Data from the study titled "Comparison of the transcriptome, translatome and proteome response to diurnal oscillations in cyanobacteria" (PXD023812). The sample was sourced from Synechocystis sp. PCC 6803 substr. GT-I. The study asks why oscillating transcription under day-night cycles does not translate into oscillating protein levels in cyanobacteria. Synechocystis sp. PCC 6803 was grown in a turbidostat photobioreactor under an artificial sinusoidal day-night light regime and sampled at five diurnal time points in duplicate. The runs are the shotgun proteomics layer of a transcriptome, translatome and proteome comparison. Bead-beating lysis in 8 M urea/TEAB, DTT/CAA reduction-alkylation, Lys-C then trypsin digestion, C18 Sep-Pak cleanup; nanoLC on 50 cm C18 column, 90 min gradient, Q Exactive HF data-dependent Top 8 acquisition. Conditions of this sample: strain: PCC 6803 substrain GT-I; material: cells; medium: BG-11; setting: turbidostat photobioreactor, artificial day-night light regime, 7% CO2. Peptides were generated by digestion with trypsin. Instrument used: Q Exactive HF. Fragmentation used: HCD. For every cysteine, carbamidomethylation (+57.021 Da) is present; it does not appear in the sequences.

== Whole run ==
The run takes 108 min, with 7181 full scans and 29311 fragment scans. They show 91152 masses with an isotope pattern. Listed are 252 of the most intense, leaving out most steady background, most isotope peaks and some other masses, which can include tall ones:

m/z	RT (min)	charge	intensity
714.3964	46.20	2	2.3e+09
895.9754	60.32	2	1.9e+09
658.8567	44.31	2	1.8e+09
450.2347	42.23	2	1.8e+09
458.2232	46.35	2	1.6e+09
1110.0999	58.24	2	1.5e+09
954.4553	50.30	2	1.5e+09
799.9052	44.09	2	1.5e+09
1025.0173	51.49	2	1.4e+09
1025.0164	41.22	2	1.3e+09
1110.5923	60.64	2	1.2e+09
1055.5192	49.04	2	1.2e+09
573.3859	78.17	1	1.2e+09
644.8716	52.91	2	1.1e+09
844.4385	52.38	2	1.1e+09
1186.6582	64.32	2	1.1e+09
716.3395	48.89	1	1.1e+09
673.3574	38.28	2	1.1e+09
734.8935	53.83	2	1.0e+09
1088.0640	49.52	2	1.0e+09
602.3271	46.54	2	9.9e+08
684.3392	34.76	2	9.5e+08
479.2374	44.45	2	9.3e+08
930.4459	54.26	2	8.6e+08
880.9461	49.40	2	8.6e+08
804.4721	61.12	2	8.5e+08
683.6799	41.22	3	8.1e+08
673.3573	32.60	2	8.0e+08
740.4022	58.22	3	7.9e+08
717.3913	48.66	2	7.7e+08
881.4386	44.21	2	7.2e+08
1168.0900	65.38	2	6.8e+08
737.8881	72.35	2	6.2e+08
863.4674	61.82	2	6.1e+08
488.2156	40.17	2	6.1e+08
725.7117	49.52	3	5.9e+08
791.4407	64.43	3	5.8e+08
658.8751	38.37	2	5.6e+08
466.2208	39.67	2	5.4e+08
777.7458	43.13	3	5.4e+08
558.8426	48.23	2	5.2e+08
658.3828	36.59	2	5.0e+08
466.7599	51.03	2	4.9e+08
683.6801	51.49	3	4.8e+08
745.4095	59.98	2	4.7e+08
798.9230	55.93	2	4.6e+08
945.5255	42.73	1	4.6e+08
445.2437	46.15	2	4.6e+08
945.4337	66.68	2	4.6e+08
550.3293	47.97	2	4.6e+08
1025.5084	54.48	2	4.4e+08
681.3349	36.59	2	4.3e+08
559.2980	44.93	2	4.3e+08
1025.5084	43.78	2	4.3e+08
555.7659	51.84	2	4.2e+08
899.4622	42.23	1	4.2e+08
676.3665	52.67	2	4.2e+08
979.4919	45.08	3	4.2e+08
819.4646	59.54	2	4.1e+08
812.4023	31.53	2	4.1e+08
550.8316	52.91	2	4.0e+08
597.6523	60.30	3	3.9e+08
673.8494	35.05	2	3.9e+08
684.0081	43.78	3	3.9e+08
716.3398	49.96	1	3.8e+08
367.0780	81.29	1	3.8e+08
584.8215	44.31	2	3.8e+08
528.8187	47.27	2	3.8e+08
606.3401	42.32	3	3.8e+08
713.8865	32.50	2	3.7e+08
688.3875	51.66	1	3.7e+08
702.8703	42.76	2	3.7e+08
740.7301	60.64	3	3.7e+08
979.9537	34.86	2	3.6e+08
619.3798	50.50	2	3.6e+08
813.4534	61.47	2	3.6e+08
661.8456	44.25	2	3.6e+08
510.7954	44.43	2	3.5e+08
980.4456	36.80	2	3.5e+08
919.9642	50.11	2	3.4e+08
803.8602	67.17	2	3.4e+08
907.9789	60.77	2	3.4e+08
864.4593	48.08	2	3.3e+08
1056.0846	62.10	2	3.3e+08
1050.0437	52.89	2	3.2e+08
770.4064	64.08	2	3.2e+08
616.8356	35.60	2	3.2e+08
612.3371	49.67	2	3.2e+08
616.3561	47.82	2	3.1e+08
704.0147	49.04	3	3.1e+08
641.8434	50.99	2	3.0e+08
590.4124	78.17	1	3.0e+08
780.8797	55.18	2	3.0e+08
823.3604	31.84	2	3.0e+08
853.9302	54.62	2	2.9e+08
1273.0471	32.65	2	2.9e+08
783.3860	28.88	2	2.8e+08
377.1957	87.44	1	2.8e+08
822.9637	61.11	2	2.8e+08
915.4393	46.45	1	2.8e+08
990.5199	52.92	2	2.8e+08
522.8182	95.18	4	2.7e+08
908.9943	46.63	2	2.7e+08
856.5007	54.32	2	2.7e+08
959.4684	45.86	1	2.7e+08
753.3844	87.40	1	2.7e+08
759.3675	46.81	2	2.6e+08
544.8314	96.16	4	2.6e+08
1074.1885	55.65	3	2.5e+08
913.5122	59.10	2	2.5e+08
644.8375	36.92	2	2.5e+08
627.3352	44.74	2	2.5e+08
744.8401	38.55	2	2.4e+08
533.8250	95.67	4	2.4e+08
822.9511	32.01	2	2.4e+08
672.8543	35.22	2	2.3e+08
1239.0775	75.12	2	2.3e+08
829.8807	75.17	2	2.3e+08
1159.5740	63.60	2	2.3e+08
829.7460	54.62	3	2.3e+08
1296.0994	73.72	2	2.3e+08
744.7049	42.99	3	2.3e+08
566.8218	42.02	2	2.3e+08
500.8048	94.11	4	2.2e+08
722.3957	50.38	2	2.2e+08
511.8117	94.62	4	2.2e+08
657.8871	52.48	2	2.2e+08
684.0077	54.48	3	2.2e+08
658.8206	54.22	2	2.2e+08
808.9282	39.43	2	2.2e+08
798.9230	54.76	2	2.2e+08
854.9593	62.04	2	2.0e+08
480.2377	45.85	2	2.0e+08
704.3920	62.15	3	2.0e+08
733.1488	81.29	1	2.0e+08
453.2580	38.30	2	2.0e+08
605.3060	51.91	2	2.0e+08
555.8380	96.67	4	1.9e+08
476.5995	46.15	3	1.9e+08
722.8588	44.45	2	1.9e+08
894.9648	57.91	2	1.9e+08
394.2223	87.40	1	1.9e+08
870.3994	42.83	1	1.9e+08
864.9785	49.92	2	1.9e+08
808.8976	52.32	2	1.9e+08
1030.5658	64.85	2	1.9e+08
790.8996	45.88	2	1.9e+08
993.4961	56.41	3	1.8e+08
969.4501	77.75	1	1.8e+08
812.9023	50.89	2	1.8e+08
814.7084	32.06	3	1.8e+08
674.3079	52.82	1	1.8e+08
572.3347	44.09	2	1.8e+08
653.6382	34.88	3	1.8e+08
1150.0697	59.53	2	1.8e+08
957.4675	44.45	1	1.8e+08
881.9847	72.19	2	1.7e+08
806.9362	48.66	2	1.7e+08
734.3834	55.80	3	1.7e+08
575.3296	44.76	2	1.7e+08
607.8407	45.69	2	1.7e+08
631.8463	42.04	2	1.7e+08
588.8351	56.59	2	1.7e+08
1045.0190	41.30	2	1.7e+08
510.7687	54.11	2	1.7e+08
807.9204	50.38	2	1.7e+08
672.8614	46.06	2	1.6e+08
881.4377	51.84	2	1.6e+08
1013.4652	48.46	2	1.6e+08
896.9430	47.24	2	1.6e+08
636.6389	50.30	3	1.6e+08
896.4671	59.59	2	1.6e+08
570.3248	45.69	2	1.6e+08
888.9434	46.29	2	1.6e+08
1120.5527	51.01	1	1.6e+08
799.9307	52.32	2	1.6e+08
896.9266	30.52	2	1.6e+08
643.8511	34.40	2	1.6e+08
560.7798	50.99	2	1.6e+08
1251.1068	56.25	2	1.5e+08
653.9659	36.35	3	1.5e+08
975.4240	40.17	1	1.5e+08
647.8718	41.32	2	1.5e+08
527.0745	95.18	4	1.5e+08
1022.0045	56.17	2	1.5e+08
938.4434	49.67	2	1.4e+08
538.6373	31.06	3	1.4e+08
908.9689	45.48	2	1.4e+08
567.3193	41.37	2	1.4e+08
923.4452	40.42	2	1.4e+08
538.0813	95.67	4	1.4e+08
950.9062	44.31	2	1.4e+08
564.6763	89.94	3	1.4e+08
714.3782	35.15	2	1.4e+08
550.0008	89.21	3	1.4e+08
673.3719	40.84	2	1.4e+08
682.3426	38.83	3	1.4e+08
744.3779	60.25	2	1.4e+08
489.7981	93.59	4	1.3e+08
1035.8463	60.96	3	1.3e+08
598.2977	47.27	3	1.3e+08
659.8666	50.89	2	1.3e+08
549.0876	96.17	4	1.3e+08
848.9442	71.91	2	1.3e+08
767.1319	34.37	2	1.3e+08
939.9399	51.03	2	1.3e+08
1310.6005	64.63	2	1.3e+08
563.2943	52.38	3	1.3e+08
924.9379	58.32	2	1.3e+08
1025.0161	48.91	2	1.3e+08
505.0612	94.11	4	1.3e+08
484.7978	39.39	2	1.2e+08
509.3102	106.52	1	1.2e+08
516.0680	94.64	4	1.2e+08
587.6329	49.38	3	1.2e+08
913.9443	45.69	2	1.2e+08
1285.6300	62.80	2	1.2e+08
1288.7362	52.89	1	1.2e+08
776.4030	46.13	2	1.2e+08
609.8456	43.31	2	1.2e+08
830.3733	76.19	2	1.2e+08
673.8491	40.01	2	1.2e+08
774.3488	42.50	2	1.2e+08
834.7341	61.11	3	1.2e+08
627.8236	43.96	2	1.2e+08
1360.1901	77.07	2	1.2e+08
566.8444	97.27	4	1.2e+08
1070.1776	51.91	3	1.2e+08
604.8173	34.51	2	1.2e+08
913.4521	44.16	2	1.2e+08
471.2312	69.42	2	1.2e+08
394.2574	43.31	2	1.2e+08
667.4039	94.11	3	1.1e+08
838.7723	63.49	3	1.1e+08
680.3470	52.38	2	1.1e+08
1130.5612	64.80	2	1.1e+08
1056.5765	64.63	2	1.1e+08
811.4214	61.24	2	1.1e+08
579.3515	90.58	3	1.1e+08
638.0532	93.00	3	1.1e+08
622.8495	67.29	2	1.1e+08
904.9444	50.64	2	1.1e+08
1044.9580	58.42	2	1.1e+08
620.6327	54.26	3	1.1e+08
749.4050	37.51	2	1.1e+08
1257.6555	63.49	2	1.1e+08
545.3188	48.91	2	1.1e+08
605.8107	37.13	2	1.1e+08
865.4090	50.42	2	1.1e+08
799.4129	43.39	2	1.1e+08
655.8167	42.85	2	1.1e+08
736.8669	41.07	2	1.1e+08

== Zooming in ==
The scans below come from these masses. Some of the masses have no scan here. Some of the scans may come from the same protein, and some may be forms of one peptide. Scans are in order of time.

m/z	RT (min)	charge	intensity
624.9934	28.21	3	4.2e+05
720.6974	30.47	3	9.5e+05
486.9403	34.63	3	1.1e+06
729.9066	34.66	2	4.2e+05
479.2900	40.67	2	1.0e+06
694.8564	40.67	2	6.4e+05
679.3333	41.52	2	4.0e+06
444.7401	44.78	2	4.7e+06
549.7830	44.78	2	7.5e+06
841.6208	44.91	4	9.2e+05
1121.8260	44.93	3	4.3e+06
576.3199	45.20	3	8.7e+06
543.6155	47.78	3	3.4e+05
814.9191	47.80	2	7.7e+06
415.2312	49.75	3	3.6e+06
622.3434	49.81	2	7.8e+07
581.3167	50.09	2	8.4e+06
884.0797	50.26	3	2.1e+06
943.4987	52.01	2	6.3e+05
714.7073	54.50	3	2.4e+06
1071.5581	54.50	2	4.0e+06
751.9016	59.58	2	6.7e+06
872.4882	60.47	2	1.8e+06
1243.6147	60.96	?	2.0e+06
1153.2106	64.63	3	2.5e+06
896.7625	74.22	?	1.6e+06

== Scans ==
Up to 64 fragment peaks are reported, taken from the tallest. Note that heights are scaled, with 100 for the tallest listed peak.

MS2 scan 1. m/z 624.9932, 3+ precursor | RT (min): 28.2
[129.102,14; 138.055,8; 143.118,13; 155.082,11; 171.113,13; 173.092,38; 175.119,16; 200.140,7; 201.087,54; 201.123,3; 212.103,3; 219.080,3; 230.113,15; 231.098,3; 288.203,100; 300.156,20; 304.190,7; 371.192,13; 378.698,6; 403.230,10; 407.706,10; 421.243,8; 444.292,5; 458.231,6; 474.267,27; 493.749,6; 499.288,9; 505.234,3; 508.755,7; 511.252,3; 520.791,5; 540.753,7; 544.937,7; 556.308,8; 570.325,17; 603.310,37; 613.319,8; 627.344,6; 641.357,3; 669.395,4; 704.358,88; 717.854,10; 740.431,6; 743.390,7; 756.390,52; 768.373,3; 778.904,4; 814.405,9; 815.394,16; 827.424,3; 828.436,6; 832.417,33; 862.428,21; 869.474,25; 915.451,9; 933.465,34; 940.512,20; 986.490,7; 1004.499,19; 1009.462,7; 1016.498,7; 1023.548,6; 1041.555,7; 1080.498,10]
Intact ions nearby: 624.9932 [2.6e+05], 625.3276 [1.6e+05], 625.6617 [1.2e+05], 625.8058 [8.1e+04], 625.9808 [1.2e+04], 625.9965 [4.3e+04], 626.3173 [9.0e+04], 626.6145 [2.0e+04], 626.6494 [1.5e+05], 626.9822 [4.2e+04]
Peak annotations:
y1: 175.119
y2: 288.203
y3: 403.230
y4: 474.267
y5: 603.310
y6: 704.358
y7: 832.417
y8: 933.465
y9: 1004.499
b2: 201.087
b3: 300.156
b4: 371.192
b5: 499.288
b6: 627.344
b7: 756.390
b7^2+: 378.698
b8: 869.474
b9: 940.512
b10: 1041.555
y7-H2O: 814.405
y7-NH3: 815.394
y7-H2O^2+: 407.706
y8-H2O: 915.451
y8-H2O^2+: 458.231
y9-H2O: 986.490
y9-H2O^2+: 493.749
y14-NH3^2+: 778.904
y15-NH3^2+: 828.436
b10-H2O: 1023.548
a2: 173.092
internal VA-CO: 143.118
internal VA: 171.113
internal AK: 200.140
internal TQ-H2O: 212.103
internal TQ: 230.113
internal TE: 231.098
Call: AEVAKQEIATQTEADLR [confident, 99%]

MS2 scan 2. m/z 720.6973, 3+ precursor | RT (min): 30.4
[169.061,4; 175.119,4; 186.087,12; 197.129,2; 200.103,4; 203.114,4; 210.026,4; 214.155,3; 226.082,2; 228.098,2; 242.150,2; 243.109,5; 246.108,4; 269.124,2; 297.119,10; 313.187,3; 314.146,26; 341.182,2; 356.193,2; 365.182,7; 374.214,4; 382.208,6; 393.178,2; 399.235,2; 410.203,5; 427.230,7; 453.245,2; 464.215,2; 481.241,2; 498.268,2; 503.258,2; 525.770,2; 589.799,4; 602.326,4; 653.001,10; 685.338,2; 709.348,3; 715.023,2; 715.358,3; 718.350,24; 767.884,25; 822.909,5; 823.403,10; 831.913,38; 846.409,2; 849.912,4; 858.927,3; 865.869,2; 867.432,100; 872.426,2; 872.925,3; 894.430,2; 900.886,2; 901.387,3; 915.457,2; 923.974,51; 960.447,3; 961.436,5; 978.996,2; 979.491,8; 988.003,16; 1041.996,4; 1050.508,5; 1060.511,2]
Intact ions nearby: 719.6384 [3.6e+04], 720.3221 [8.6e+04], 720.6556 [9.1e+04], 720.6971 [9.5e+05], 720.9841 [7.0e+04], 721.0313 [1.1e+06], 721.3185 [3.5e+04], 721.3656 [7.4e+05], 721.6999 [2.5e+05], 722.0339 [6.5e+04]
Peak annotations:
y1: 175.119
y3: 374.214
y4: 503.258
y5: 602.326
y7: 894.430
y8^2+: 525.770
y9^2+: 589.799
y11^2+: 718.350
y12^2+: 767.884
y13^2+: 831.913
y14^2+: 867.432
y15^2+: 923.974
y16^2+: 988.003
b2: 186.087
b3: 314.146
b4: 427.230
b5: 498.268
b12^2+: 715.358
y11-H2O^2+: 709.348
y13-H2O^2+: 822.909
y13-NH3^2+: 823.403
y14-NH3^2+: 858.927
y15-NH3^2+: 915.457
y16-H2O^2+: 978.996
y16-NH3^2+: 979.491
b2-NH3: 169.061
b3-NH3: 297.119
b4-NH3: 410.203
b5-NH3: 481.241
a4: 399.235
prec-NH3^3+: 715.023
internal AQ: 200.103
internal QL-CO: 214.155
internal QL: 242.150
internal NQ: 243.109
internal QLA: 313.187
internal NQL: 356.193
Call: ANQLAQVEQQRYEVEQAR [confident, 99%]

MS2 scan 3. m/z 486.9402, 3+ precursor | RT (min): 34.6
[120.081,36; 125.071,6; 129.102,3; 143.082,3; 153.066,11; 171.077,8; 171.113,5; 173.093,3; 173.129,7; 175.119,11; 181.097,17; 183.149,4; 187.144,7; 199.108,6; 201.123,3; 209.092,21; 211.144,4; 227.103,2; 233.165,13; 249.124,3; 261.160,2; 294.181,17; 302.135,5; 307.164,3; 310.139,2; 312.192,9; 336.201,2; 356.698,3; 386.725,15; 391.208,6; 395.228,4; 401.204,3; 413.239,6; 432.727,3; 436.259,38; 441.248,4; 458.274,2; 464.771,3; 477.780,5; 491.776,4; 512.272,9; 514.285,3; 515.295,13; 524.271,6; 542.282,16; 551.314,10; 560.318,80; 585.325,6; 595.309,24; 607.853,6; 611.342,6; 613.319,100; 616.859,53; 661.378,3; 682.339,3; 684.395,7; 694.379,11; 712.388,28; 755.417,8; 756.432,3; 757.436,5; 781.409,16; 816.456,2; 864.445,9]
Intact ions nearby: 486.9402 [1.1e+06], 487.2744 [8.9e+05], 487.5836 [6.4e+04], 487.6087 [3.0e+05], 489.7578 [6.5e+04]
Peak annotations:
y1: 175.119
y5: 515.295
y6^2+: 336.201
y7^2+: 386.725
y8^2+: 436.259
y10^2+: 560.318
y11^2+: 616.859
b2: 227.103
y7-NH3: 755.417
y9-H2O^2+: 477.780
y10-H2O^2+: 551.314
y11-H2O^2+: 607.853
b2-H2O: 209.092
a2: 199.108
a3: 312.192
internal TV-CO: 173.129
internal PL-CO: 183.149
internal TV: 201.123
internal PL: 211.144
internal LF-CO: 233.165
internal FT: 249.124
internal LF: 261.160
internal TVTR: 458.274
Imm-F: 120.081
Call: EPLFTVTRPGVSR [confident, 99%]

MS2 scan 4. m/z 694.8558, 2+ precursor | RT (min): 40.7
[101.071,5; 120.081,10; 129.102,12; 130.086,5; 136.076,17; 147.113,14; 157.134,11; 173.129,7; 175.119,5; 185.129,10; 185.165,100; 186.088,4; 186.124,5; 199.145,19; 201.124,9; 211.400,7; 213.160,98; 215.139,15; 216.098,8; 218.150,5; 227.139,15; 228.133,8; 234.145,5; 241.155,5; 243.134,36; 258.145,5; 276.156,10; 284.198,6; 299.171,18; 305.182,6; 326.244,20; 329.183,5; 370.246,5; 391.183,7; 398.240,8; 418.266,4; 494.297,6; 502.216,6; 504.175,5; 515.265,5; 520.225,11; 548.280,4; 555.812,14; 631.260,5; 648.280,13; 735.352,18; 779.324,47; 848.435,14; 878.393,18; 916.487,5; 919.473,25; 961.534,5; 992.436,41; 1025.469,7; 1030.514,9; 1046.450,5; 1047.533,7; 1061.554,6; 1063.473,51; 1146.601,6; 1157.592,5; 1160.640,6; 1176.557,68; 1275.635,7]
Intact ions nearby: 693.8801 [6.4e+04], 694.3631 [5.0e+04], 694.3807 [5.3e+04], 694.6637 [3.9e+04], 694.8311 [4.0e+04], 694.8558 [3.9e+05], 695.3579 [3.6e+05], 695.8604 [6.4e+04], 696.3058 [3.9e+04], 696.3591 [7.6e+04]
Peak annotations:
y1: 147.113
y2: 276.156
y3: 391.183
y4: 520.225
y5: 648.280
y6: 779.324
y7: 878.393
y8: 992.436
y9: 1063.473
y10: 1176.557
y11: 1275.635
b2: 213.160
b3: 326.244
y1-H2O: 129.102
y1-NH3: 130.086
y2-H2O: 258.145
y4-H2O: 502.216
y5-NH3: 631.260
y9-NH3: 1046.450
b5-NH3: 494.297
a2: 185.165
internal LA-CO: 157.134
internal LA: 185.129
internal AN: 186.088
internal VLA: 284.198
internal LAN: 299.171
internal VLAN: 398.240
internal MQED: 504.175
Imm-Q: 101.071
Call: IVLANVMQEDEK [confident, 99%]

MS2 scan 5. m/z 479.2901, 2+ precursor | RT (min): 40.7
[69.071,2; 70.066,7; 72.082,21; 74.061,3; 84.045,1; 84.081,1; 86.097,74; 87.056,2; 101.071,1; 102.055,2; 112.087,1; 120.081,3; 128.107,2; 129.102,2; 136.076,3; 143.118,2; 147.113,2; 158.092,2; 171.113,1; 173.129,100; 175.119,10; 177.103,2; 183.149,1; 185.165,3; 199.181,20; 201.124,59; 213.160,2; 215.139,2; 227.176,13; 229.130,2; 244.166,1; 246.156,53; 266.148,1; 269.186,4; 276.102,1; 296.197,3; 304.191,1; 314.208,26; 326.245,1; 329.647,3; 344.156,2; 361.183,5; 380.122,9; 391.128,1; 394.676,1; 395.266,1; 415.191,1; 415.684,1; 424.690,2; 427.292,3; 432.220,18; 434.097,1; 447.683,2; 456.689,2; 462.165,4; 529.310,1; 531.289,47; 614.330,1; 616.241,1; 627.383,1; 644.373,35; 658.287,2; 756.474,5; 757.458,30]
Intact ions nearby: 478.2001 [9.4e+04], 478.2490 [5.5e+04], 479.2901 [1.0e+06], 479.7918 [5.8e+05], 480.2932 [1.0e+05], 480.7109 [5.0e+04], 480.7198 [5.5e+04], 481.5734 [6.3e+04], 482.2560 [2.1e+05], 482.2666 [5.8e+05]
Peak annotations:
y1: 175.119
y2: 246.156
y3: 361.183
y4: 432.220
y5: 531.289
y5^2+: 266.148
y6: 644.373
y7: 757.458
b2: 201.124
b3: 314.208
b4: 427.292
y1-NH3: 158.092
y2-NH3: 229.130
y3-NH3: 344.156
y4-NH3: 415.191
b3-H2O: 296.197
a2: 173.129
internal VA-CO: 143.118
internal VA: 171.113
internal LV-CO: 185.165
internal IL-CO: 199.181
internal LV: 213.160
internal IL: 227.176
internal LLV: 326.245
Imm-V: 72.082
Imm-L/I: 86.097
Imm-R-NH3: 112.087
Call: SILLVADAR [confident, 99%]

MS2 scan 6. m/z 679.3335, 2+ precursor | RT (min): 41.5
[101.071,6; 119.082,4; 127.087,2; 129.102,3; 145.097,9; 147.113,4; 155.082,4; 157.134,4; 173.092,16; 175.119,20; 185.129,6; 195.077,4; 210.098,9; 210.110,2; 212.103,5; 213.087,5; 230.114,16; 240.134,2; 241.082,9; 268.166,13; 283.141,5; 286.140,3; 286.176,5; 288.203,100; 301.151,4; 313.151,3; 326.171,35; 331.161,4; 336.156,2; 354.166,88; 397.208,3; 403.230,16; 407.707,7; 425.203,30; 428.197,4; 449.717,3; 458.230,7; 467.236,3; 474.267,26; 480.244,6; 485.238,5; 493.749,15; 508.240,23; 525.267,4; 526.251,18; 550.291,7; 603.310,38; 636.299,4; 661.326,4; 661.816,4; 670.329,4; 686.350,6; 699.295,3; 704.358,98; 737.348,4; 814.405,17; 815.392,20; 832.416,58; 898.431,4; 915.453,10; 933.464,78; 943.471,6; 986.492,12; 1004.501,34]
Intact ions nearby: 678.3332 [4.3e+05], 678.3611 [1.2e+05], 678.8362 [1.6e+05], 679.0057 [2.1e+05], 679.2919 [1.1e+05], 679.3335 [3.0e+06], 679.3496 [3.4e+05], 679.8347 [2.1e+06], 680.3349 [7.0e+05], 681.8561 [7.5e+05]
Compared with scan 1, this peptide measures about 515.31 Da lighter. Recurring here: that scan's y2, y3, y4, y5, y6, y7, y8 and y9. Shifted by that mass: that scan's b7 to 241.082 (b2 here), b8 to 354.166 (b3 here), b9 to 425.203 (b4 here), b10 to 526.251 (b5 here).
Peak annotations:
y1: 175.119
y2: 288.203
y3: 403.230
y4: 474.267
y5: 603.310
y6: 704.358
y7: 832.416
y8: 933.464
y8^2+: 467.236
y9: 1004.501
b2: 241.082
b3: 354.166
b4: 425.203
b5: 526.251
y6-H2O: 686.350
y7-H2O: 814.405
y7-NH3: 815.392
y7-H2O^2+: 407.707
y8-H2O: 915.453
y8-H2O^2+: 458.230
y9-H2O: 986.492
y9-H2O^2+: 493.749
y10-H2O^2+: 550.291
b3-H2O: 336.156
b5-H2O: 508.240
b6-H2O: 636.299
b7-H2O: 737.348
a2: 213.087
a3: 326.171
a4: 397.208
prec-H2O^2+: 670.329
internal AT-CO: 145.097
internal AT-H2O: 155.082
internal IA-CO: 157.134
internal AT: 173.092
internal IA: 185.129
internal TQ-H2O: 212.103
internal TQ: 230.114
internal IAT-H2O: 268.166
internal ATQ-H2O: 283.141
internal IAT: 286.176
internal ATQ: 301.151
internal TQT-H2O: 313.151
internal TQT: 331.161
Imm-Q: 101.071
Call: [-17.0265]-QEIATQTEADLR [confident, 99%]

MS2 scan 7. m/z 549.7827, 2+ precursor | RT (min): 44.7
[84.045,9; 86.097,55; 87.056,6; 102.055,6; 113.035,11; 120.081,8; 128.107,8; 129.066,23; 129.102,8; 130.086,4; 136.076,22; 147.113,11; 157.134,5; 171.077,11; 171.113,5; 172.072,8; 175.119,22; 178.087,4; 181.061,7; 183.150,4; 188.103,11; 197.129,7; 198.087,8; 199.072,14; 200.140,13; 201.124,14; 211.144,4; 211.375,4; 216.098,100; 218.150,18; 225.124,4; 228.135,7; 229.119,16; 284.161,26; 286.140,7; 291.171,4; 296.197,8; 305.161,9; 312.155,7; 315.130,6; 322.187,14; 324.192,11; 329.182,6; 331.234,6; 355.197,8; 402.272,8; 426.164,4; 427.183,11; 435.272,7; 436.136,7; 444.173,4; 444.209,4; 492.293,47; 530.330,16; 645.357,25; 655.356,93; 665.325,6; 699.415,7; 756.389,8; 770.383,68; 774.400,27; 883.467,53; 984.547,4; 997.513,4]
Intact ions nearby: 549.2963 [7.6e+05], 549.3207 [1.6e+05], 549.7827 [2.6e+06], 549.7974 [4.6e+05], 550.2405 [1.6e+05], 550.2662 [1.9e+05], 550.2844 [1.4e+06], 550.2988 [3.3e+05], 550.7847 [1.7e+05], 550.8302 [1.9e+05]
Peak annotations:
y1: 175.119
y2: 322.187
y3: 435.272
y4: 492.293
y5: 655.356
y6: 770.383
y7: 883.467
y8: 997.513
b2: 216.098
b3: 329.182
b4: 444.209
y2-NH3: 305.161
b2-H2O: 198.087
b2-NH3: 199.072
b3-NH3: 312.155
b4-NH3: 427.183
a2: 188.103
internal GI: 171.113
internal NL-CO: 200.140
internal LD-CO: 201.124
internal NL: 228.135
internal LD: 229.119
Imm-L/I: 86.097
Imm-N: 87.056
Imm-F: 120.081
Imm-Y: 136.076
Call: TNLDYGIFR [confident, 99%]

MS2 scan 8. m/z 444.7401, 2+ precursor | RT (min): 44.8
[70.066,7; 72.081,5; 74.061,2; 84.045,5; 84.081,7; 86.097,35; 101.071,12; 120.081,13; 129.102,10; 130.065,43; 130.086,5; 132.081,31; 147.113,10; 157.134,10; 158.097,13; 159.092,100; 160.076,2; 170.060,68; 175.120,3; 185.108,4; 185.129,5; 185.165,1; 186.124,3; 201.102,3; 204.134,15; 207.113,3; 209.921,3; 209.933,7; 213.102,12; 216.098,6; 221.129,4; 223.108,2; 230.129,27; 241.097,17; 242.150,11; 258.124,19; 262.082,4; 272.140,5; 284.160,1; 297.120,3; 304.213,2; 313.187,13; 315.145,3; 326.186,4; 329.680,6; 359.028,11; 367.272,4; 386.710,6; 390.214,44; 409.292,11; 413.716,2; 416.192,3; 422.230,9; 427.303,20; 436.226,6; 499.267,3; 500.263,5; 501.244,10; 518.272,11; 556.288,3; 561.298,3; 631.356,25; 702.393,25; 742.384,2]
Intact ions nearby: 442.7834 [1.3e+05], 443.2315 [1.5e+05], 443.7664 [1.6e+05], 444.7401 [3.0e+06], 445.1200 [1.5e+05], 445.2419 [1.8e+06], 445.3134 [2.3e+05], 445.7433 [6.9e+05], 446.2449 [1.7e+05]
Peak annotations:
y1: 147.113
y2: 204.134
y3: 390.214
y4: 518.272
y5: 631.356
y6: 702.393
b2: 258.124
b4: 499.267
y1-H2O: 129.102
y1-NH3: 130.086
y2-H2O: 186.124
y4-H2O: 500.263
y4-NH3: 501.244
a2: 230.129
prec-NH3^2+: 436.226
internal AL-CO: 157.134
internal AL: 185.129
internal LQ: 242.150
internal ALQ: 313.187
internal QW: 315.145
Imm-Q-NH3: 84.045
Imm-K-NH3: 84.081
Imm-L/I: 86.097
Imm-Q: 101.071
Imm-W: 159.092
Call: WALQWGK [confident, 99%]

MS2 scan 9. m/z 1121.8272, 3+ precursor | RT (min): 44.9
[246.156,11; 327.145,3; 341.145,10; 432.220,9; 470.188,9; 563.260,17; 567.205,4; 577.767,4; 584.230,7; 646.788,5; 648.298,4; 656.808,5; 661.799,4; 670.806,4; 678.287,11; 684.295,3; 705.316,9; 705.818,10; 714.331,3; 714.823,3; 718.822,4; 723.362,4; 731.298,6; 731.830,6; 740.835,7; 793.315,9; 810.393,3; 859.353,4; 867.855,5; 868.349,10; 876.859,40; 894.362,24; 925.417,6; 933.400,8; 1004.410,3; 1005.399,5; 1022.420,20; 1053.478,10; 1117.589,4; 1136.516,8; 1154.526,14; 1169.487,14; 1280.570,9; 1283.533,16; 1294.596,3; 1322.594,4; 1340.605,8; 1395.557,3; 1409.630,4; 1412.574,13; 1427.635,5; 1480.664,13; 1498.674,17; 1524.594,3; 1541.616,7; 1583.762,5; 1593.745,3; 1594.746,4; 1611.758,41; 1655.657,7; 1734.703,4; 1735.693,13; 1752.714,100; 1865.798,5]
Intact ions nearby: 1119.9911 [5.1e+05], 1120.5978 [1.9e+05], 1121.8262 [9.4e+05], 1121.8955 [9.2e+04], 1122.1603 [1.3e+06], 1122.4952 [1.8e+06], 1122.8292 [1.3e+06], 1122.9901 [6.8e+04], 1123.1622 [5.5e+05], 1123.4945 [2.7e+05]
Peak annotations:
y2: 246.156
y4: 432.220
y5: 563.260
y6: 678.287
y7: 793.315
y8: 894.362
y9: 1022.420
y10: 1169.487
y11: 1283.533
y12: 1412.574
y13: 1541.616
y14: 1655.657
y15: 1752.714
y15^2+: 876.859
y16: 1865.798
y16^2+: 933.400
b6: 723.362
b7: 810.393
b8: 925.417
b9: 1053.478
b10: 1154.526
b10^2+: 577.767
b11: 1340.605
b11^2+: 670.806
b12: 1427.635
b13: 1498.674
b14: 1611.758
y9-H2O: 1004.410
y9-NH3: 1005.399
y12-NH3: 1395.557
y13-NH3: 1524.594
y15-H2O: 1734.703
y15-NH3: 1735.693
y15-H2O^2+: 867.855
y15-NH3^2+: 868.349
b10-H2O: 1136.516
b11-H2O: 1322.594
b11-H2O^2+: 661.799
b12-H2O: 1409.630
b12-H2O^2+: 705.316
b13-H2O: 1480.664
b13-H2O^2+: 740.835
b14-H2O: 1593.745
a14: 1583.762
internal PNE: 341.145
internal PNEE: 470.188
internal PNEEN: 584.230
internal PNEENF: 731.298
b12-H2O^2+ isotope: 705.818
b14-H2O isotope: 1594.746
Call: LLACQHSDQTWSALPNEENFQTDDMGEAR [confident, 99%]

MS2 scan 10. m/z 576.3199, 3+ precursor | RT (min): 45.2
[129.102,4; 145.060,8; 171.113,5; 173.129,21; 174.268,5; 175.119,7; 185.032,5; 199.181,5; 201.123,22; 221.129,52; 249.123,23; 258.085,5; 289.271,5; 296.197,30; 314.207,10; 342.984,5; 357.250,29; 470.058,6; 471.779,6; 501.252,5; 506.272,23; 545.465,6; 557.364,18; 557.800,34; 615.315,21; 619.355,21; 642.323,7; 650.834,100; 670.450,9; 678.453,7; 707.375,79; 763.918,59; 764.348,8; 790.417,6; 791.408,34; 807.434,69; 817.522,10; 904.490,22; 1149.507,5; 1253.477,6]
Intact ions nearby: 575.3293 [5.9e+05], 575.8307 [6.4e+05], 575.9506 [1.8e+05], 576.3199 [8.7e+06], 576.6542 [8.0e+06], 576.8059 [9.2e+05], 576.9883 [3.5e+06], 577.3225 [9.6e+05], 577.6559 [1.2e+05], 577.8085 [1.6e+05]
Peak annotations:
y1: 175.119
y8^2+: 471.779
y10^2+: 557.800
y11^2+: 615.315
y12^2+: 650.834
y13^2+: 707.375
y14^2+: 763.918
y15^2+: 807.434
b2: 201.123
b3: 314.207
y12-NH3^2+: 642.323
b3-H2O: 296.197
a2: 173.129
internal LG: 171.113
Call: LSLIADGDRLGEALQR [confident, 99%]
Probable co-eluting peptide: SGSTFITVPLK (2+, m/z 575.33): b2 145.060, y3 357.250, y5 557.364, y6 670.450, y7 817.522

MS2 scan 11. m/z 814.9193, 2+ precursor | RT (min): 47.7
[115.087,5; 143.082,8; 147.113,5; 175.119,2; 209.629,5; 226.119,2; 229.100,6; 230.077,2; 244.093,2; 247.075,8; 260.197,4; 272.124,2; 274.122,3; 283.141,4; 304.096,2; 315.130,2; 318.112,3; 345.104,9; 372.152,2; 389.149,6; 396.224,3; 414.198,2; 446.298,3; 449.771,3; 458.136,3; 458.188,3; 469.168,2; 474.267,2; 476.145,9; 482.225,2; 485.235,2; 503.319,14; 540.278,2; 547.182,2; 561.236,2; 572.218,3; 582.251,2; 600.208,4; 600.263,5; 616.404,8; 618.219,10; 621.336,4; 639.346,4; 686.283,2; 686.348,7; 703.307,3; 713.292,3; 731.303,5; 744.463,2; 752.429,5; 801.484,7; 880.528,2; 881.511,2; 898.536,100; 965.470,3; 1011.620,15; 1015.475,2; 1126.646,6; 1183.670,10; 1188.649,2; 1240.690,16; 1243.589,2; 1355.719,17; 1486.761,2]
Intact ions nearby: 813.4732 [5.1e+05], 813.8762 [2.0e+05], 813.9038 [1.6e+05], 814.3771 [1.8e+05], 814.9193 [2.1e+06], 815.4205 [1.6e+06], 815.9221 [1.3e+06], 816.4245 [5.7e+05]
Peak annotations:
y1: 147.113
y2: 260.197
y4: 446.298
y5: 503.319
y6: 616.404
y7: 744.463
y8: 801.484
y9: 898.536
y9^2+: 449.771
y10: 1011.620
y11: 1126.646
y12: 1183.670
y13: 1240.690
y14: 1355.719
y15: 1486.761
b2: 143.082
b3: 274.122
b4: 389.149
b7: 618.219
b8: 731.303
y9-H2O: 880.528
y9-NH3: 881.511
b7-H2O: 600.208
b8-H2O: 713.292
a2: 115.087
a8: 703.307
internal DGG: 230.077
internal MD: 247.075
internal PGQ: 283.141
internal MDG: 304.096
internal AMD: 318.112
internal DGGD: 345.104
internal LPGQ: 396.224
internal PGQIGS: 540.278
Call: AAMDGGDLPGQIGSVIK [confident, 99%]

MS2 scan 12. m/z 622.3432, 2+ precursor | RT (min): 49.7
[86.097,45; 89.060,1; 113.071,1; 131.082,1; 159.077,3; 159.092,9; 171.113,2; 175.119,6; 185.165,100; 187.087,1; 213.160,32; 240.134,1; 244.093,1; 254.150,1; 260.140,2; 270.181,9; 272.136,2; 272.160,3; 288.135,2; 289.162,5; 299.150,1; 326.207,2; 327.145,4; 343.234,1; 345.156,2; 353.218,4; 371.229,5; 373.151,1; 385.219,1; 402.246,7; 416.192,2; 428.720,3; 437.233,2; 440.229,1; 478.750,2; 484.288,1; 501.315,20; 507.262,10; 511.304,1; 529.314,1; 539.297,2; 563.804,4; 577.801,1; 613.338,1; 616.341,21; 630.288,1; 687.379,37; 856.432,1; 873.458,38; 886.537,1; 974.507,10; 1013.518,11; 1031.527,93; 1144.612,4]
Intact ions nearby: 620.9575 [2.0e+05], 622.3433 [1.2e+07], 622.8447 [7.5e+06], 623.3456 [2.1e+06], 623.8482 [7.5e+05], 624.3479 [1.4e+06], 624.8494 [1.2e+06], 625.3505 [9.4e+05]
Peak annotations:
y1: 175.119
y2: 289.162
y3: 402.246
y4: 501.315
y5: 616.341
y6: 687.379
y7: 873.458
y7^2+: 437.233
y8: 974.507
y9: 1031.527
y10: 1144.612
b2: 213.160
b3: 270.181
b4: 371.229
y2-NH3: 272.136
y3-NH3: 385.219
y4-NH3: 484.288
y7-NH3: 856.432
y7-NH3^2+: 428.720
y8-H2O^2+: 478.750
y9-H2O: 1013.518
y9-H2O^2+: 507.262
y10-H2O^2+: 563.804
b4-H2O: 353.218
b5-H2O: 539.297
a2: 185.165
a4: 343.234
prec-H2O^2+: 613.338
internal GT-CO: 131.082
internal GT: 159.077
internal IG: 171.113
internal IGT-H2O: 254.150
internal TW-CO: 260.140
internal IGT: 272.160
internal TW: 288.135
internal GTW-H2O: 327.145
internal GTW: 345.156
internal WAD: 373.151
internal GTWA: 416.192
Imm-L/I: 86.097
Imm-W: 159.092
Call: VIGTWADVLNR [confident, 99%]

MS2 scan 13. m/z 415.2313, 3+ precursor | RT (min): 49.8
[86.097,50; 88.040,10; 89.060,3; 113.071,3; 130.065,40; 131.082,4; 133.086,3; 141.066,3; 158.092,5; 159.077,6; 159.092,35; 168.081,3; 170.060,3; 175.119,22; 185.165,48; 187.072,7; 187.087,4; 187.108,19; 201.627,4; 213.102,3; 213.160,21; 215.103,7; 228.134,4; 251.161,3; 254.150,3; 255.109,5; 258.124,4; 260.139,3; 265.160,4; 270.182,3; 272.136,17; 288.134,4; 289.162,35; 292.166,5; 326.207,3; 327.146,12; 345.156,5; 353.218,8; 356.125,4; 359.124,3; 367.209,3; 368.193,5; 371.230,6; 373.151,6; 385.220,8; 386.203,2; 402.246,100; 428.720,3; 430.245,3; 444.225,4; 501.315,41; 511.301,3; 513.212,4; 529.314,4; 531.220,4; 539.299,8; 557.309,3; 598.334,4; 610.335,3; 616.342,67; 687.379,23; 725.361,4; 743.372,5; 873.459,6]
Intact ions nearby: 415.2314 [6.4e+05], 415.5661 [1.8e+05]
Same neutral mass as scan 12, at another charge and at about the same time. Shared peaks include scan 12's b4, y1, y2, y3, y4, y5, y6 and y7.
Peak annotations:
y1: 175.119
y2: 289.162
y3: 402.246
y3^2+: 201.627
y4: 501.315
y4^2+: 251.161
y5: 616.342
y6: 687.379
y7: 873.459
b2: 213.160
b3: 270.182
b4: 371.230
b5: 557.309
b7: 743.372
y1-NH3: 158.092
y2-NH3: 272.136
y3-NH3: 385.220
y5-H2O: 598.334
y7-NH3^2+: 428.720
b4-H2O: 353.218
b5-H2O: 539.299
b6-H2O: 610.335
b7-H2O: 725.361
a2: 185.165
a5: 529.314
internal GT-CO: 131.082
internal GT-H2O: 141.066
internal GT: 159.077
internal AD: 187.072
internal DV-CO: 187.108
internal DV: 215.103
internal LN: 228.134
internal WA: 258.124
internal TW-CO: 260.139
internal TW: 288.134
internal GTW-H2O: 327.146
internal GTW: 345.156
internal WAD: 373.151
Imm-L/I: 86.097
Imm-D: 88.040
Imm-W: 159.092
Call: VIGTWADVLNR [confident, 99%]

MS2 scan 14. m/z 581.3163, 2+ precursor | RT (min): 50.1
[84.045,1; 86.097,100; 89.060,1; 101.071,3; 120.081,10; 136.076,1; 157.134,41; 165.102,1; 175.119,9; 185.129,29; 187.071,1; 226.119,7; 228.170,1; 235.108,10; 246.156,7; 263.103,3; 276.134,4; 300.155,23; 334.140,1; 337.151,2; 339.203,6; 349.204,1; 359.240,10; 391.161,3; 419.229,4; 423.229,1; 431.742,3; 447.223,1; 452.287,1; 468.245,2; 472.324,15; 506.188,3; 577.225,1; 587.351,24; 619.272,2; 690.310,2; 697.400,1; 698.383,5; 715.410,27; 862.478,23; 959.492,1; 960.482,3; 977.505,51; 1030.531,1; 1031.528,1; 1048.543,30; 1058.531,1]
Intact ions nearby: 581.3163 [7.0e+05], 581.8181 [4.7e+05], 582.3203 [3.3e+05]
Peak annotations:
y1: 175.119
y2: 246.156
y3: 359.240
y4: 472.324
y5: 587.351
y6: 715.410
y7: 862.478
y7^2+: 431.742
y8: 977.505
y9: 1048.543
b2: 185.129
b3: 300.155
b4: 447.223
b6: 690.310
y6-H2O: 697.400
y6-NH3: 698.383
y6-H2O^2+: 349.204
y7-NH3^2+: 423.229
y8-H2O: 959.492
y8-NH3: 960.482
y9-H2O: 1030.531
a2: 157.134
a4: 419.229
internal AD: 187.071
internal DF-CO: 235.108
internal DF: 263.103
internal FQ: 276.134
internal ADF: 334.140
internal DFQ: 391.161
internal DFQD: 506.188
Imm-Q-NH3: 84.045
Imm-L/I: 86.097
Imm-Q: 101.071
Imm-F: 120.081
y9-H2O isotope: 1031.528
Call: IADFQDILAR [confident, 99%]

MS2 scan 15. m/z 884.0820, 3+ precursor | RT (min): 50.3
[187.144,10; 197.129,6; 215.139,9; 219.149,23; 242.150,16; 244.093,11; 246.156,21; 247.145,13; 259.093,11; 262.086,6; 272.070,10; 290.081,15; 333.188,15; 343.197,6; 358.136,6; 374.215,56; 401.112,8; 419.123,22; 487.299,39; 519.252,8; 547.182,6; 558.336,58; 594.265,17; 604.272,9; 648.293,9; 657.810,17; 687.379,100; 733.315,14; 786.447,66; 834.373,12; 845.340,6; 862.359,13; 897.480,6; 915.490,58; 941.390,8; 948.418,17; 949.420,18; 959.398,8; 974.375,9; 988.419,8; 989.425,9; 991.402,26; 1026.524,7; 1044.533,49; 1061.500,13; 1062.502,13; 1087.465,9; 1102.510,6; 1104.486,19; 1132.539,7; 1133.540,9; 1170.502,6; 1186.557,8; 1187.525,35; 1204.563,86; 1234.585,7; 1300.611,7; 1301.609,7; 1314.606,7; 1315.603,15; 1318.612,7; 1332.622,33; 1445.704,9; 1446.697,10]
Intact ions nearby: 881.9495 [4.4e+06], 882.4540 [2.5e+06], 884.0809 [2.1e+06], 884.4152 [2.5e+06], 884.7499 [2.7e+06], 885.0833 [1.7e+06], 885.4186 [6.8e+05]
Peak annotations:
y2: 246.156
y3: 374.215
y4: 487.299
y5: 558.336
y6: 687.379
y7: 786.447
y8: 915.490
y9: 1044.533
y10: 1204.563
y11: 1332.622
y12: 1445.704
b2: 247.145
b5: 604.272
b6: 733.315
b7: 862.359
b8: 991.402
b9: 1104.486
b11: 1318.612
y8-H2O: 897.480
y9-H2O: 1026.524
y10-H2O: 1186.557
y11-H2O: 1314.606
y11-NH3: 1315.603
y11-H2O^2+: 657.810
b7-NH3: 845.340
b8-NH3: 974.375
b9-NH3: 1087.465
b10-H2O: 1187.525
b11-H2O: 1300.611
a2: 219.149
a3: 333.188
internal LT-CO: 187.144
internal LT-H2O: 197.129
internal LT: 215.139
internal LQ: 242.150
internal DQ: 244.093
internal EE: 259.093
internal CE-CO: 262.086
internal CE-H2O: 272.070
internal CE: 290.081
internal TLQ: 343.197
internal NDQ: 358.136
internal CEE-H2O: 401.112
internal CEE: 419.123
internal QCEE: 547.182
b11-H2O isotope: 1301.609
y12 isotope: 1446.697
Call: FVNDQEEELTLQCEEVEAIQAR [confident, 99%]

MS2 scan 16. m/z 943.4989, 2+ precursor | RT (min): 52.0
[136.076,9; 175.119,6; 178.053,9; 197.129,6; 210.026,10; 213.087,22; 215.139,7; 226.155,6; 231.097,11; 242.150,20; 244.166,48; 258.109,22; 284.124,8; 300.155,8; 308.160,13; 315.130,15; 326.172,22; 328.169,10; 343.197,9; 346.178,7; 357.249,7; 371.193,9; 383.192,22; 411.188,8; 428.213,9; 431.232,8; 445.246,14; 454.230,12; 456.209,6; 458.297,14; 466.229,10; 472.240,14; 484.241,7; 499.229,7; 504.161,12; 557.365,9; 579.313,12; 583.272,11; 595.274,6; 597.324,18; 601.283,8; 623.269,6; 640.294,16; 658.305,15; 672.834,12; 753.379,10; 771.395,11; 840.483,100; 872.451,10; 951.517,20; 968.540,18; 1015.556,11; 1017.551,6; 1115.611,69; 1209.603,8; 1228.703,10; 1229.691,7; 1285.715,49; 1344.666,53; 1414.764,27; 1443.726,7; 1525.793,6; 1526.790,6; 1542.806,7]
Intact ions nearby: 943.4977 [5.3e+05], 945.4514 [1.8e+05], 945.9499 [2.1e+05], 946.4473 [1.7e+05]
Peak annotations:
y2: 244.166
y3: 357.249
y4: 458.297
y5: 557.365
y8: 840.483
y9: 968.540
y10: 1115.611
y11: 1228.703
y12: 1285.715
y13: 1414.764
y14: 1542.806
b2: 231.097
b4: 472.240
b5: 601.283
b6: 658.305
b7: 771.395
y2-H2O: 226.155
y9-NH3: 951.517
y14-NH3: 1525.793
b2-H2O: 213.087
b3-H2O: 326.172
b4-H2O: 454.230
b5-H2O: 583.272
b6-H2O: 640.294
b7-H2O: 753.379
internal TI-H2O: 197.129
internal TI: 215.139
internal IQ: 242.150
internal QE: 258.109
internal PGE: 284.124
internal EGI: 300.155
internal QEG: 315.130
internal TIQ: 343.197
internal IQE: 371.193
internal PGEV: 383.192
internal IQEG: 428.213
internal PGEVT: 484.241
internal PGEVTL: 597.324
y14-NH3 isotope: 1526.790
Call: ETIQEGIFQPGEVTLPK [confident, 99%]

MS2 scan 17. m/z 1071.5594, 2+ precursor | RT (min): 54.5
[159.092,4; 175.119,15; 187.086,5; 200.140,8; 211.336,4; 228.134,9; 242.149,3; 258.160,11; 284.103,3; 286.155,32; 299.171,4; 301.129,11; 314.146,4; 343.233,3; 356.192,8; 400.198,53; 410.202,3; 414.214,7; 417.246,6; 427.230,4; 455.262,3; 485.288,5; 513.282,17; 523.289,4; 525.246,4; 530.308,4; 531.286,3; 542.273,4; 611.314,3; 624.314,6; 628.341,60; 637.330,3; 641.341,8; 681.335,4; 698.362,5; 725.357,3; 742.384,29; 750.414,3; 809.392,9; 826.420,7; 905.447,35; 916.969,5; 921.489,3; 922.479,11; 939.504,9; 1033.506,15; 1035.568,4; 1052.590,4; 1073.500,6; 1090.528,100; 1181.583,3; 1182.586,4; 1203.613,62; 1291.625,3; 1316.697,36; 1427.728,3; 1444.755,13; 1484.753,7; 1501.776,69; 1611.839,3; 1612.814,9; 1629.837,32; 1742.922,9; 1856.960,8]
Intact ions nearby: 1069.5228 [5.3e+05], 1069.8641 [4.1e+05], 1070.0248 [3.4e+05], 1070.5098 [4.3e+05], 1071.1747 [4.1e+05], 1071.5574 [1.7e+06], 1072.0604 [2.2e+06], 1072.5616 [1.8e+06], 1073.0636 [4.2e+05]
Peak annotations:
y1: 175.119
y3: 417.246
y4: 531.286
y5: 628.341
y6: 742.384
y7: 905.447
y8: 1033.506
y9: 1090.528
y10: 1203.613
y11: 1316.697
y12: 1444.755
y13: 1501.776
y14: 1629.837
y15: 1742.922
y16: 1856.960
b2: 286.155
b3: 400.198
b4: 513.282
b5: 641.341
b6: 698.362
b7: 826.420
b8: 939.504
b9: 1052.590
b14: 1611.839
y5-NH3: 611.314
y6-NH3: 725.357
y9-NH3: 1073.500
y12-NH3: 1427.728
y13-NH3: 1484.753
y14-NH3: 1612.814
b5-NH3: 624.314
b6-NH3: 681.335
b7-NH3: 809.392
b8-H2O: 921.489
b8-NH3: 922.479
b9-NH3: 1035.568
a2: 258.160
a4: 485.288
internal NL-CO: 200.140
internal NL: 228.134
internal LQ: 242.149
internal LQG: 299.171
internal WN: 301.129
internal QGQ: 314.146
internal NLQ: 356.192
internal WNL: 414.214
internal LQGQ: 427.230
internal WNLQ: 542.273
Imm-W: 159.092
Call: VWNLQGQLLGQYNPNLER [confident, 99%]

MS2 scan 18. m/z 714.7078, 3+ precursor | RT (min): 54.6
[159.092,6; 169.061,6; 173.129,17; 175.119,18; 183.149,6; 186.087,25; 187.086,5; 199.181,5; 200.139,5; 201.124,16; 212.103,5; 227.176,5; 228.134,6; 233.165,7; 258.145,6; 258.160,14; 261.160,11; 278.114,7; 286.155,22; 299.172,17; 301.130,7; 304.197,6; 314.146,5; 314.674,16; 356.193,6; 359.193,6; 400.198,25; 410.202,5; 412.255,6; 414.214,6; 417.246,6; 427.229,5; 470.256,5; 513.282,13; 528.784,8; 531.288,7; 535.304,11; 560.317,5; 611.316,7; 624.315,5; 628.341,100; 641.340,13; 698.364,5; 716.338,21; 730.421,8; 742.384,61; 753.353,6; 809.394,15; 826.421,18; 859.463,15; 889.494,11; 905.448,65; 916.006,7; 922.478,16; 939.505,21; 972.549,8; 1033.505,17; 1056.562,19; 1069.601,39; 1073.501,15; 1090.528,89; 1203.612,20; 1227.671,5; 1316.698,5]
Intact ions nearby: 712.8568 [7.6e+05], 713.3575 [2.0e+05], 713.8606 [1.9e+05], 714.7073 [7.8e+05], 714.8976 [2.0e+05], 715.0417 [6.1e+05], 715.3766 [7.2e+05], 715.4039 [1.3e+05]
The same neutral mass as scan 17, in a different charge state and at about the same time. Recurring here: that scan's y4, y5, y6, y7, y8, y9, y10 and y11.
Peak annotations:
y1: 175.119
y3: 417.246
y4: 531.288
y5: 628.341
y5^2+: 314.674
y6: 742.384
y7: 905.448
y8: 1033.505
y9: 1090.528
y10: 1203.612
y11: 1316.698
b2: 286.155
b3: 400.198
b4: 513.282
b5: 641.340
b6: 698.364
b7: 826.421
b8: 939.505
y5-NH3: 611.316
y9-NH3: 1073.501
b5-NH3: 624.315
b7-NH3: 809.394
b8-NH3: 922.478
a2: 258.160
internal QG: 186.087
internal LL-CO: 199.181
internal NL-CO: 200.139
internal NP: 212.103
internal LL: 227.176
internal NL: 228.134
internal YN: 278.114
internal LQG: 299.172
internal WN: 301.130
internal QGQ: 314.146
internal NLQ: 356.193
internal GQLL: 412.255
internal WNL: 414.214
internal LQGQ: 427.229
Imm-W: 159.092
Call: VWNLQGQLLGQYNPNLER [confident, 99%]

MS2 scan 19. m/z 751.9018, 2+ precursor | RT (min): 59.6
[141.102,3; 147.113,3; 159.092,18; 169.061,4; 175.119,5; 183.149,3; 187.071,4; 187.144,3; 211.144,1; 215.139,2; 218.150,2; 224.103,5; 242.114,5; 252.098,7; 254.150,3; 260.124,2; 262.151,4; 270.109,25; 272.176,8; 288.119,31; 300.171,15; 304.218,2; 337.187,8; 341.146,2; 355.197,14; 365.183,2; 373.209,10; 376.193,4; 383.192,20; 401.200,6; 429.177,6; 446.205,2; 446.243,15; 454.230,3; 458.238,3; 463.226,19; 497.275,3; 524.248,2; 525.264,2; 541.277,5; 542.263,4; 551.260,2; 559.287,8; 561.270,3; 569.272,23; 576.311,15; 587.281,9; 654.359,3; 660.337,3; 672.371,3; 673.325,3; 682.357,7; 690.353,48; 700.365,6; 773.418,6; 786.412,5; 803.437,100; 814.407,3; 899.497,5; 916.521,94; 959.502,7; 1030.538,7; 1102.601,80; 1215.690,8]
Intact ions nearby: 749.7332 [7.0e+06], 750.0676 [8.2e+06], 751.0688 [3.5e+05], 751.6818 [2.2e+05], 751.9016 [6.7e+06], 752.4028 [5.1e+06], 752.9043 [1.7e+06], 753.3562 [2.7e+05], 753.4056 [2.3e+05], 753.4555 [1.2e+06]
Peak annotations:
y1: 175.119
y2: 262.151
y3: 376.193
y4: 463.226
y5: 576.311
y6: 690.353
y7: 803.437
y8: 916.521
y9: 1102.601
y10: 1215.690
b2: 187.071
b3: 288.119
b4: 401.200
b5: 587.281
b6: 700.365
y5-NH3: 559.287
y6-NH3: 673.325
y7-NH3: 786.412
y8-NH3: 899.497
b2-H2O: 169.061
b3-H2O: 270.109
b4-H2O: 383.192
b5-H2O: 569.272
b6-H2O: 682.357
a3: 260.124
a4: 373.209
a6: 672.371
internal TL-CO: 187.144
internal TL: 215.139
internal LW-CO: 272.176
internal LW: 300.171
internal GTLW: 458.238
Imm-W: 159.092
Call: EGTLWILNLSNSR [confident, 99%]
Probable co-eluting peptide: AGTELAWLVDPMAK (2+, m/z 751.39): y1 147.113, y2 218.150, y4 446.243, y5 561.270, y6 660.337, y7 773.418, y8 959.502, y9 1030.538

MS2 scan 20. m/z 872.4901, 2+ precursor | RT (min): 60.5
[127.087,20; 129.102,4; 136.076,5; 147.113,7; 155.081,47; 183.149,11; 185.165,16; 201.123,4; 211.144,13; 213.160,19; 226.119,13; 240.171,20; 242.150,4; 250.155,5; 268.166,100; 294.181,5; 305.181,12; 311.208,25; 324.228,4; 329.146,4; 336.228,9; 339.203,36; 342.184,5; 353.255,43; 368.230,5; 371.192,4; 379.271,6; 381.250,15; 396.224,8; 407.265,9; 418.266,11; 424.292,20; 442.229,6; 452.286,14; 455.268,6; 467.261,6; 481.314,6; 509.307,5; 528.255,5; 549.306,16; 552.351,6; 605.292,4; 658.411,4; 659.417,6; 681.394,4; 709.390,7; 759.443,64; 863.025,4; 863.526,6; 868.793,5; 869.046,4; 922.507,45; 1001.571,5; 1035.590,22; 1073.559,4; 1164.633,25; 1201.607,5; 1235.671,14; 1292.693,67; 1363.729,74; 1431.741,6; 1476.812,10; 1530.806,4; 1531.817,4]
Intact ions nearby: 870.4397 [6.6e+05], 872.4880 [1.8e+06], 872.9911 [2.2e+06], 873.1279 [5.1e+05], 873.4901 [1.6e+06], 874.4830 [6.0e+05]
Peak annotations:
y1: 147.113
y3: 305.181
y4: 418.266
y5: 549.306
y7: 759.443
y8: 922.507
y9: 1035.590
y10: 1164.633
y11: 1235.671
y12: 1292.693
y13: 1363.729
y14: 1476.812
b2: 155.081
b3: 268.166
b4: 381.250
b5: 452.286
b6: 509.307
b8: 709.390
y1-H2O: 129.102
y2-NH3: 201.123
b3-H2O: 250.155
a2: 127.087
a3: 240.171
a4: 353.255
a5: 424.292
a6: 481.314
a8: 681.394
internal PL-CO: 183.149
internal PL: 211.144
internal IAG: 242.150
internal PLI: 324.228
internal AGAE: 329.146
internal PIM: 342.184
internal GAEI: 371.192
internal PIML: 455.268
Imm-Y: 136.076
Call: GPLIAGAEIYPIMLSAK [confident, 99%]

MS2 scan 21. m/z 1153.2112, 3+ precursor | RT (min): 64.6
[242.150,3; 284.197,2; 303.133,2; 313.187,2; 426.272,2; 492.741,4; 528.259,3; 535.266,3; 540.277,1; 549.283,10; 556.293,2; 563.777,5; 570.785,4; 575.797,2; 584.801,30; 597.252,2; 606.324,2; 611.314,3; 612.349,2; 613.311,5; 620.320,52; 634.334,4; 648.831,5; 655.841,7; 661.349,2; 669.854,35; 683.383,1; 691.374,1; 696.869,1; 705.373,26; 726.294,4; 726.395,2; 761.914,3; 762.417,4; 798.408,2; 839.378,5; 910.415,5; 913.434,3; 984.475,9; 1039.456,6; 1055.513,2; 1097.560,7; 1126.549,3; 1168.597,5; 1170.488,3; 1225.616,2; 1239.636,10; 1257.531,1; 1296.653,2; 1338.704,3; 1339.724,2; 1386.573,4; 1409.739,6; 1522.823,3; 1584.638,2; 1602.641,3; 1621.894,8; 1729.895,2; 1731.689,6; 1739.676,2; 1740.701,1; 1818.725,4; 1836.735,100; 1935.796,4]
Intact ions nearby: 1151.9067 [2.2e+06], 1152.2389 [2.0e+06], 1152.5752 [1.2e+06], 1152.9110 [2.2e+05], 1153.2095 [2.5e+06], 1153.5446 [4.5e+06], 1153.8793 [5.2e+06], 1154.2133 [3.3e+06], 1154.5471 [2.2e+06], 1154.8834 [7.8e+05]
Peak annotations:
y16: 1739.676
y17: 1836.735
y18: 1935.796
b5: 612.349
b6: 683.383
b7: 798.408
b8: 913.434
b9: 984.475
b9^2+: 492.741
b10: 1097.560
b10^2+: 549.283
b11: 1168.597
b11^2+: 584.801
b12: 1239.636
b12^2+: 620.320
b13: 1338.704
b13^2+: 669.854
b14: 1409.739
b14^2+: 705.373
b15: 1522.823
b15^2+: 761.914
b16: 1621.894
y17-H2O: 1818.725
b10-H2O^2+: 540.277
b11-H2O^2+: 575.797
b12-H2O^2+: 611.314
internal AAV: 242.150
internal VAL: 284.197
internal AAVA: 313.187
internal PPSGEE: 597.252
b15^2+ isotope: 762.417
Call: VQRLDADDAIAAVALVPPSGEEELAEMSESEES [fairly confident, 90%]

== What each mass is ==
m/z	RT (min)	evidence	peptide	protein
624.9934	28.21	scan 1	AEVAKQEIATQTEADLR	atpF
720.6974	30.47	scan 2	ANQLAQVEQQRYEVEQAR	Slr1301 protein (P72839)
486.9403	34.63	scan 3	EPLFTVTRPGVSR	slr1410
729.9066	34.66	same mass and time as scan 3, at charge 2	EPLFTVTRPGVSR	slr1410
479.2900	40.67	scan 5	SILLVADAR	Sll1071 protein (P73281)
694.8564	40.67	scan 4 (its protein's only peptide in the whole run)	IVLANVMQEDEK	sll0154 (rests on one peptide)
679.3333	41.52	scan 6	[-17.0265]-QEIATQTEADLR	atpF
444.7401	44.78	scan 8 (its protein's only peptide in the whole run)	WALQWGK	Response regulator like protein (Q55540) (rests on one peptide)
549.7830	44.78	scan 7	TNLDYGIFR	aspC
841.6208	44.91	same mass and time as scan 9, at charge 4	LLACQHSDQTWSALPNEENFQTDDMGEAR	Slr1301 protein (P72839)
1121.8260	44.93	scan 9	LLACQHSDQTWSALPNEENFQTDDMGEAR	Slr1301 protein (P72839)
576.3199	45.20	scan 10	LSLIADGDRLGEALQR	aspC
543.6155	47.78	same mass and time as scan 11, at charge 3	AAMDGGDLPGQIGSVIK	icfA
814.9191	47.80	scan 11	AAMDGGDLPGQIGSVIK	icfA
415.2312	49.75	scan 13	VIGTWADVLNR	psbA2
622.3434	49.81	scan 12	VIGTWADVLNR	psbA2
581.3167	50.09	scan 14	IADFQDILAR	gyrA
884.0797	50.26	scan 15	FVNDQEEELTLQCEEVEAIQAR	Slr1301 protein (P72839)
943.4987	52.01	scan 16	ETIQEGIFQPGEVTLPK	mltA
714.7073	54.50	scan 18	VWNLQGQLLGQYNPNLER	slr1410
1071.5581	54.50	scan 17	VWNLQGQLLGQYNPNLER	slr1410
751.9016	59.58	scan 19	EGTLWILNLSNSR	Slr1301 protein (P72839)
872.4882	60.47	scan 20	GPLIAGAEIYPIMLSAK	aspC
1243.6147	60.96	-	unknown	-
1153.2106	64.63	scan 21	VQRLDADDAIAAVALVPPSGEEELAEMSESEES	gyrA
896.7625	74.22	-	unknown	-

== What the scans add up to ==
- Scans 1 and 6: 2 peptides of ATP synthase subunit b (atpF, P27181). These scans cover residues 103-119 of its 179 residues.
- Scans 2, 9, 15 and 19: 4 peptides of Slr1301 protein (slr1301, P72839). These scans cover residues 24-65, 131-148 and 340-361 of its 535 residues.
- Scans 3, 17 and 18: 2 peptides of Uncharacterized WD repeat-containing protein slr1410 (slr1410, P73595). These scans cover residues 173-185 and 289-306 of its 334 residues.
- Scans 7, 10 and 20: 3 peptides of Aspartate aminotransferase (aspC, Q55679). These scans cover residues 137-153, 270-278 and 370-385 of its 394 residues.
- Scans 14 and 21: 2 peptides of DNA gyrase subunit A (gyrA, Q55738). These scans cover residues 455-464 and 828-860 of its 860 residues.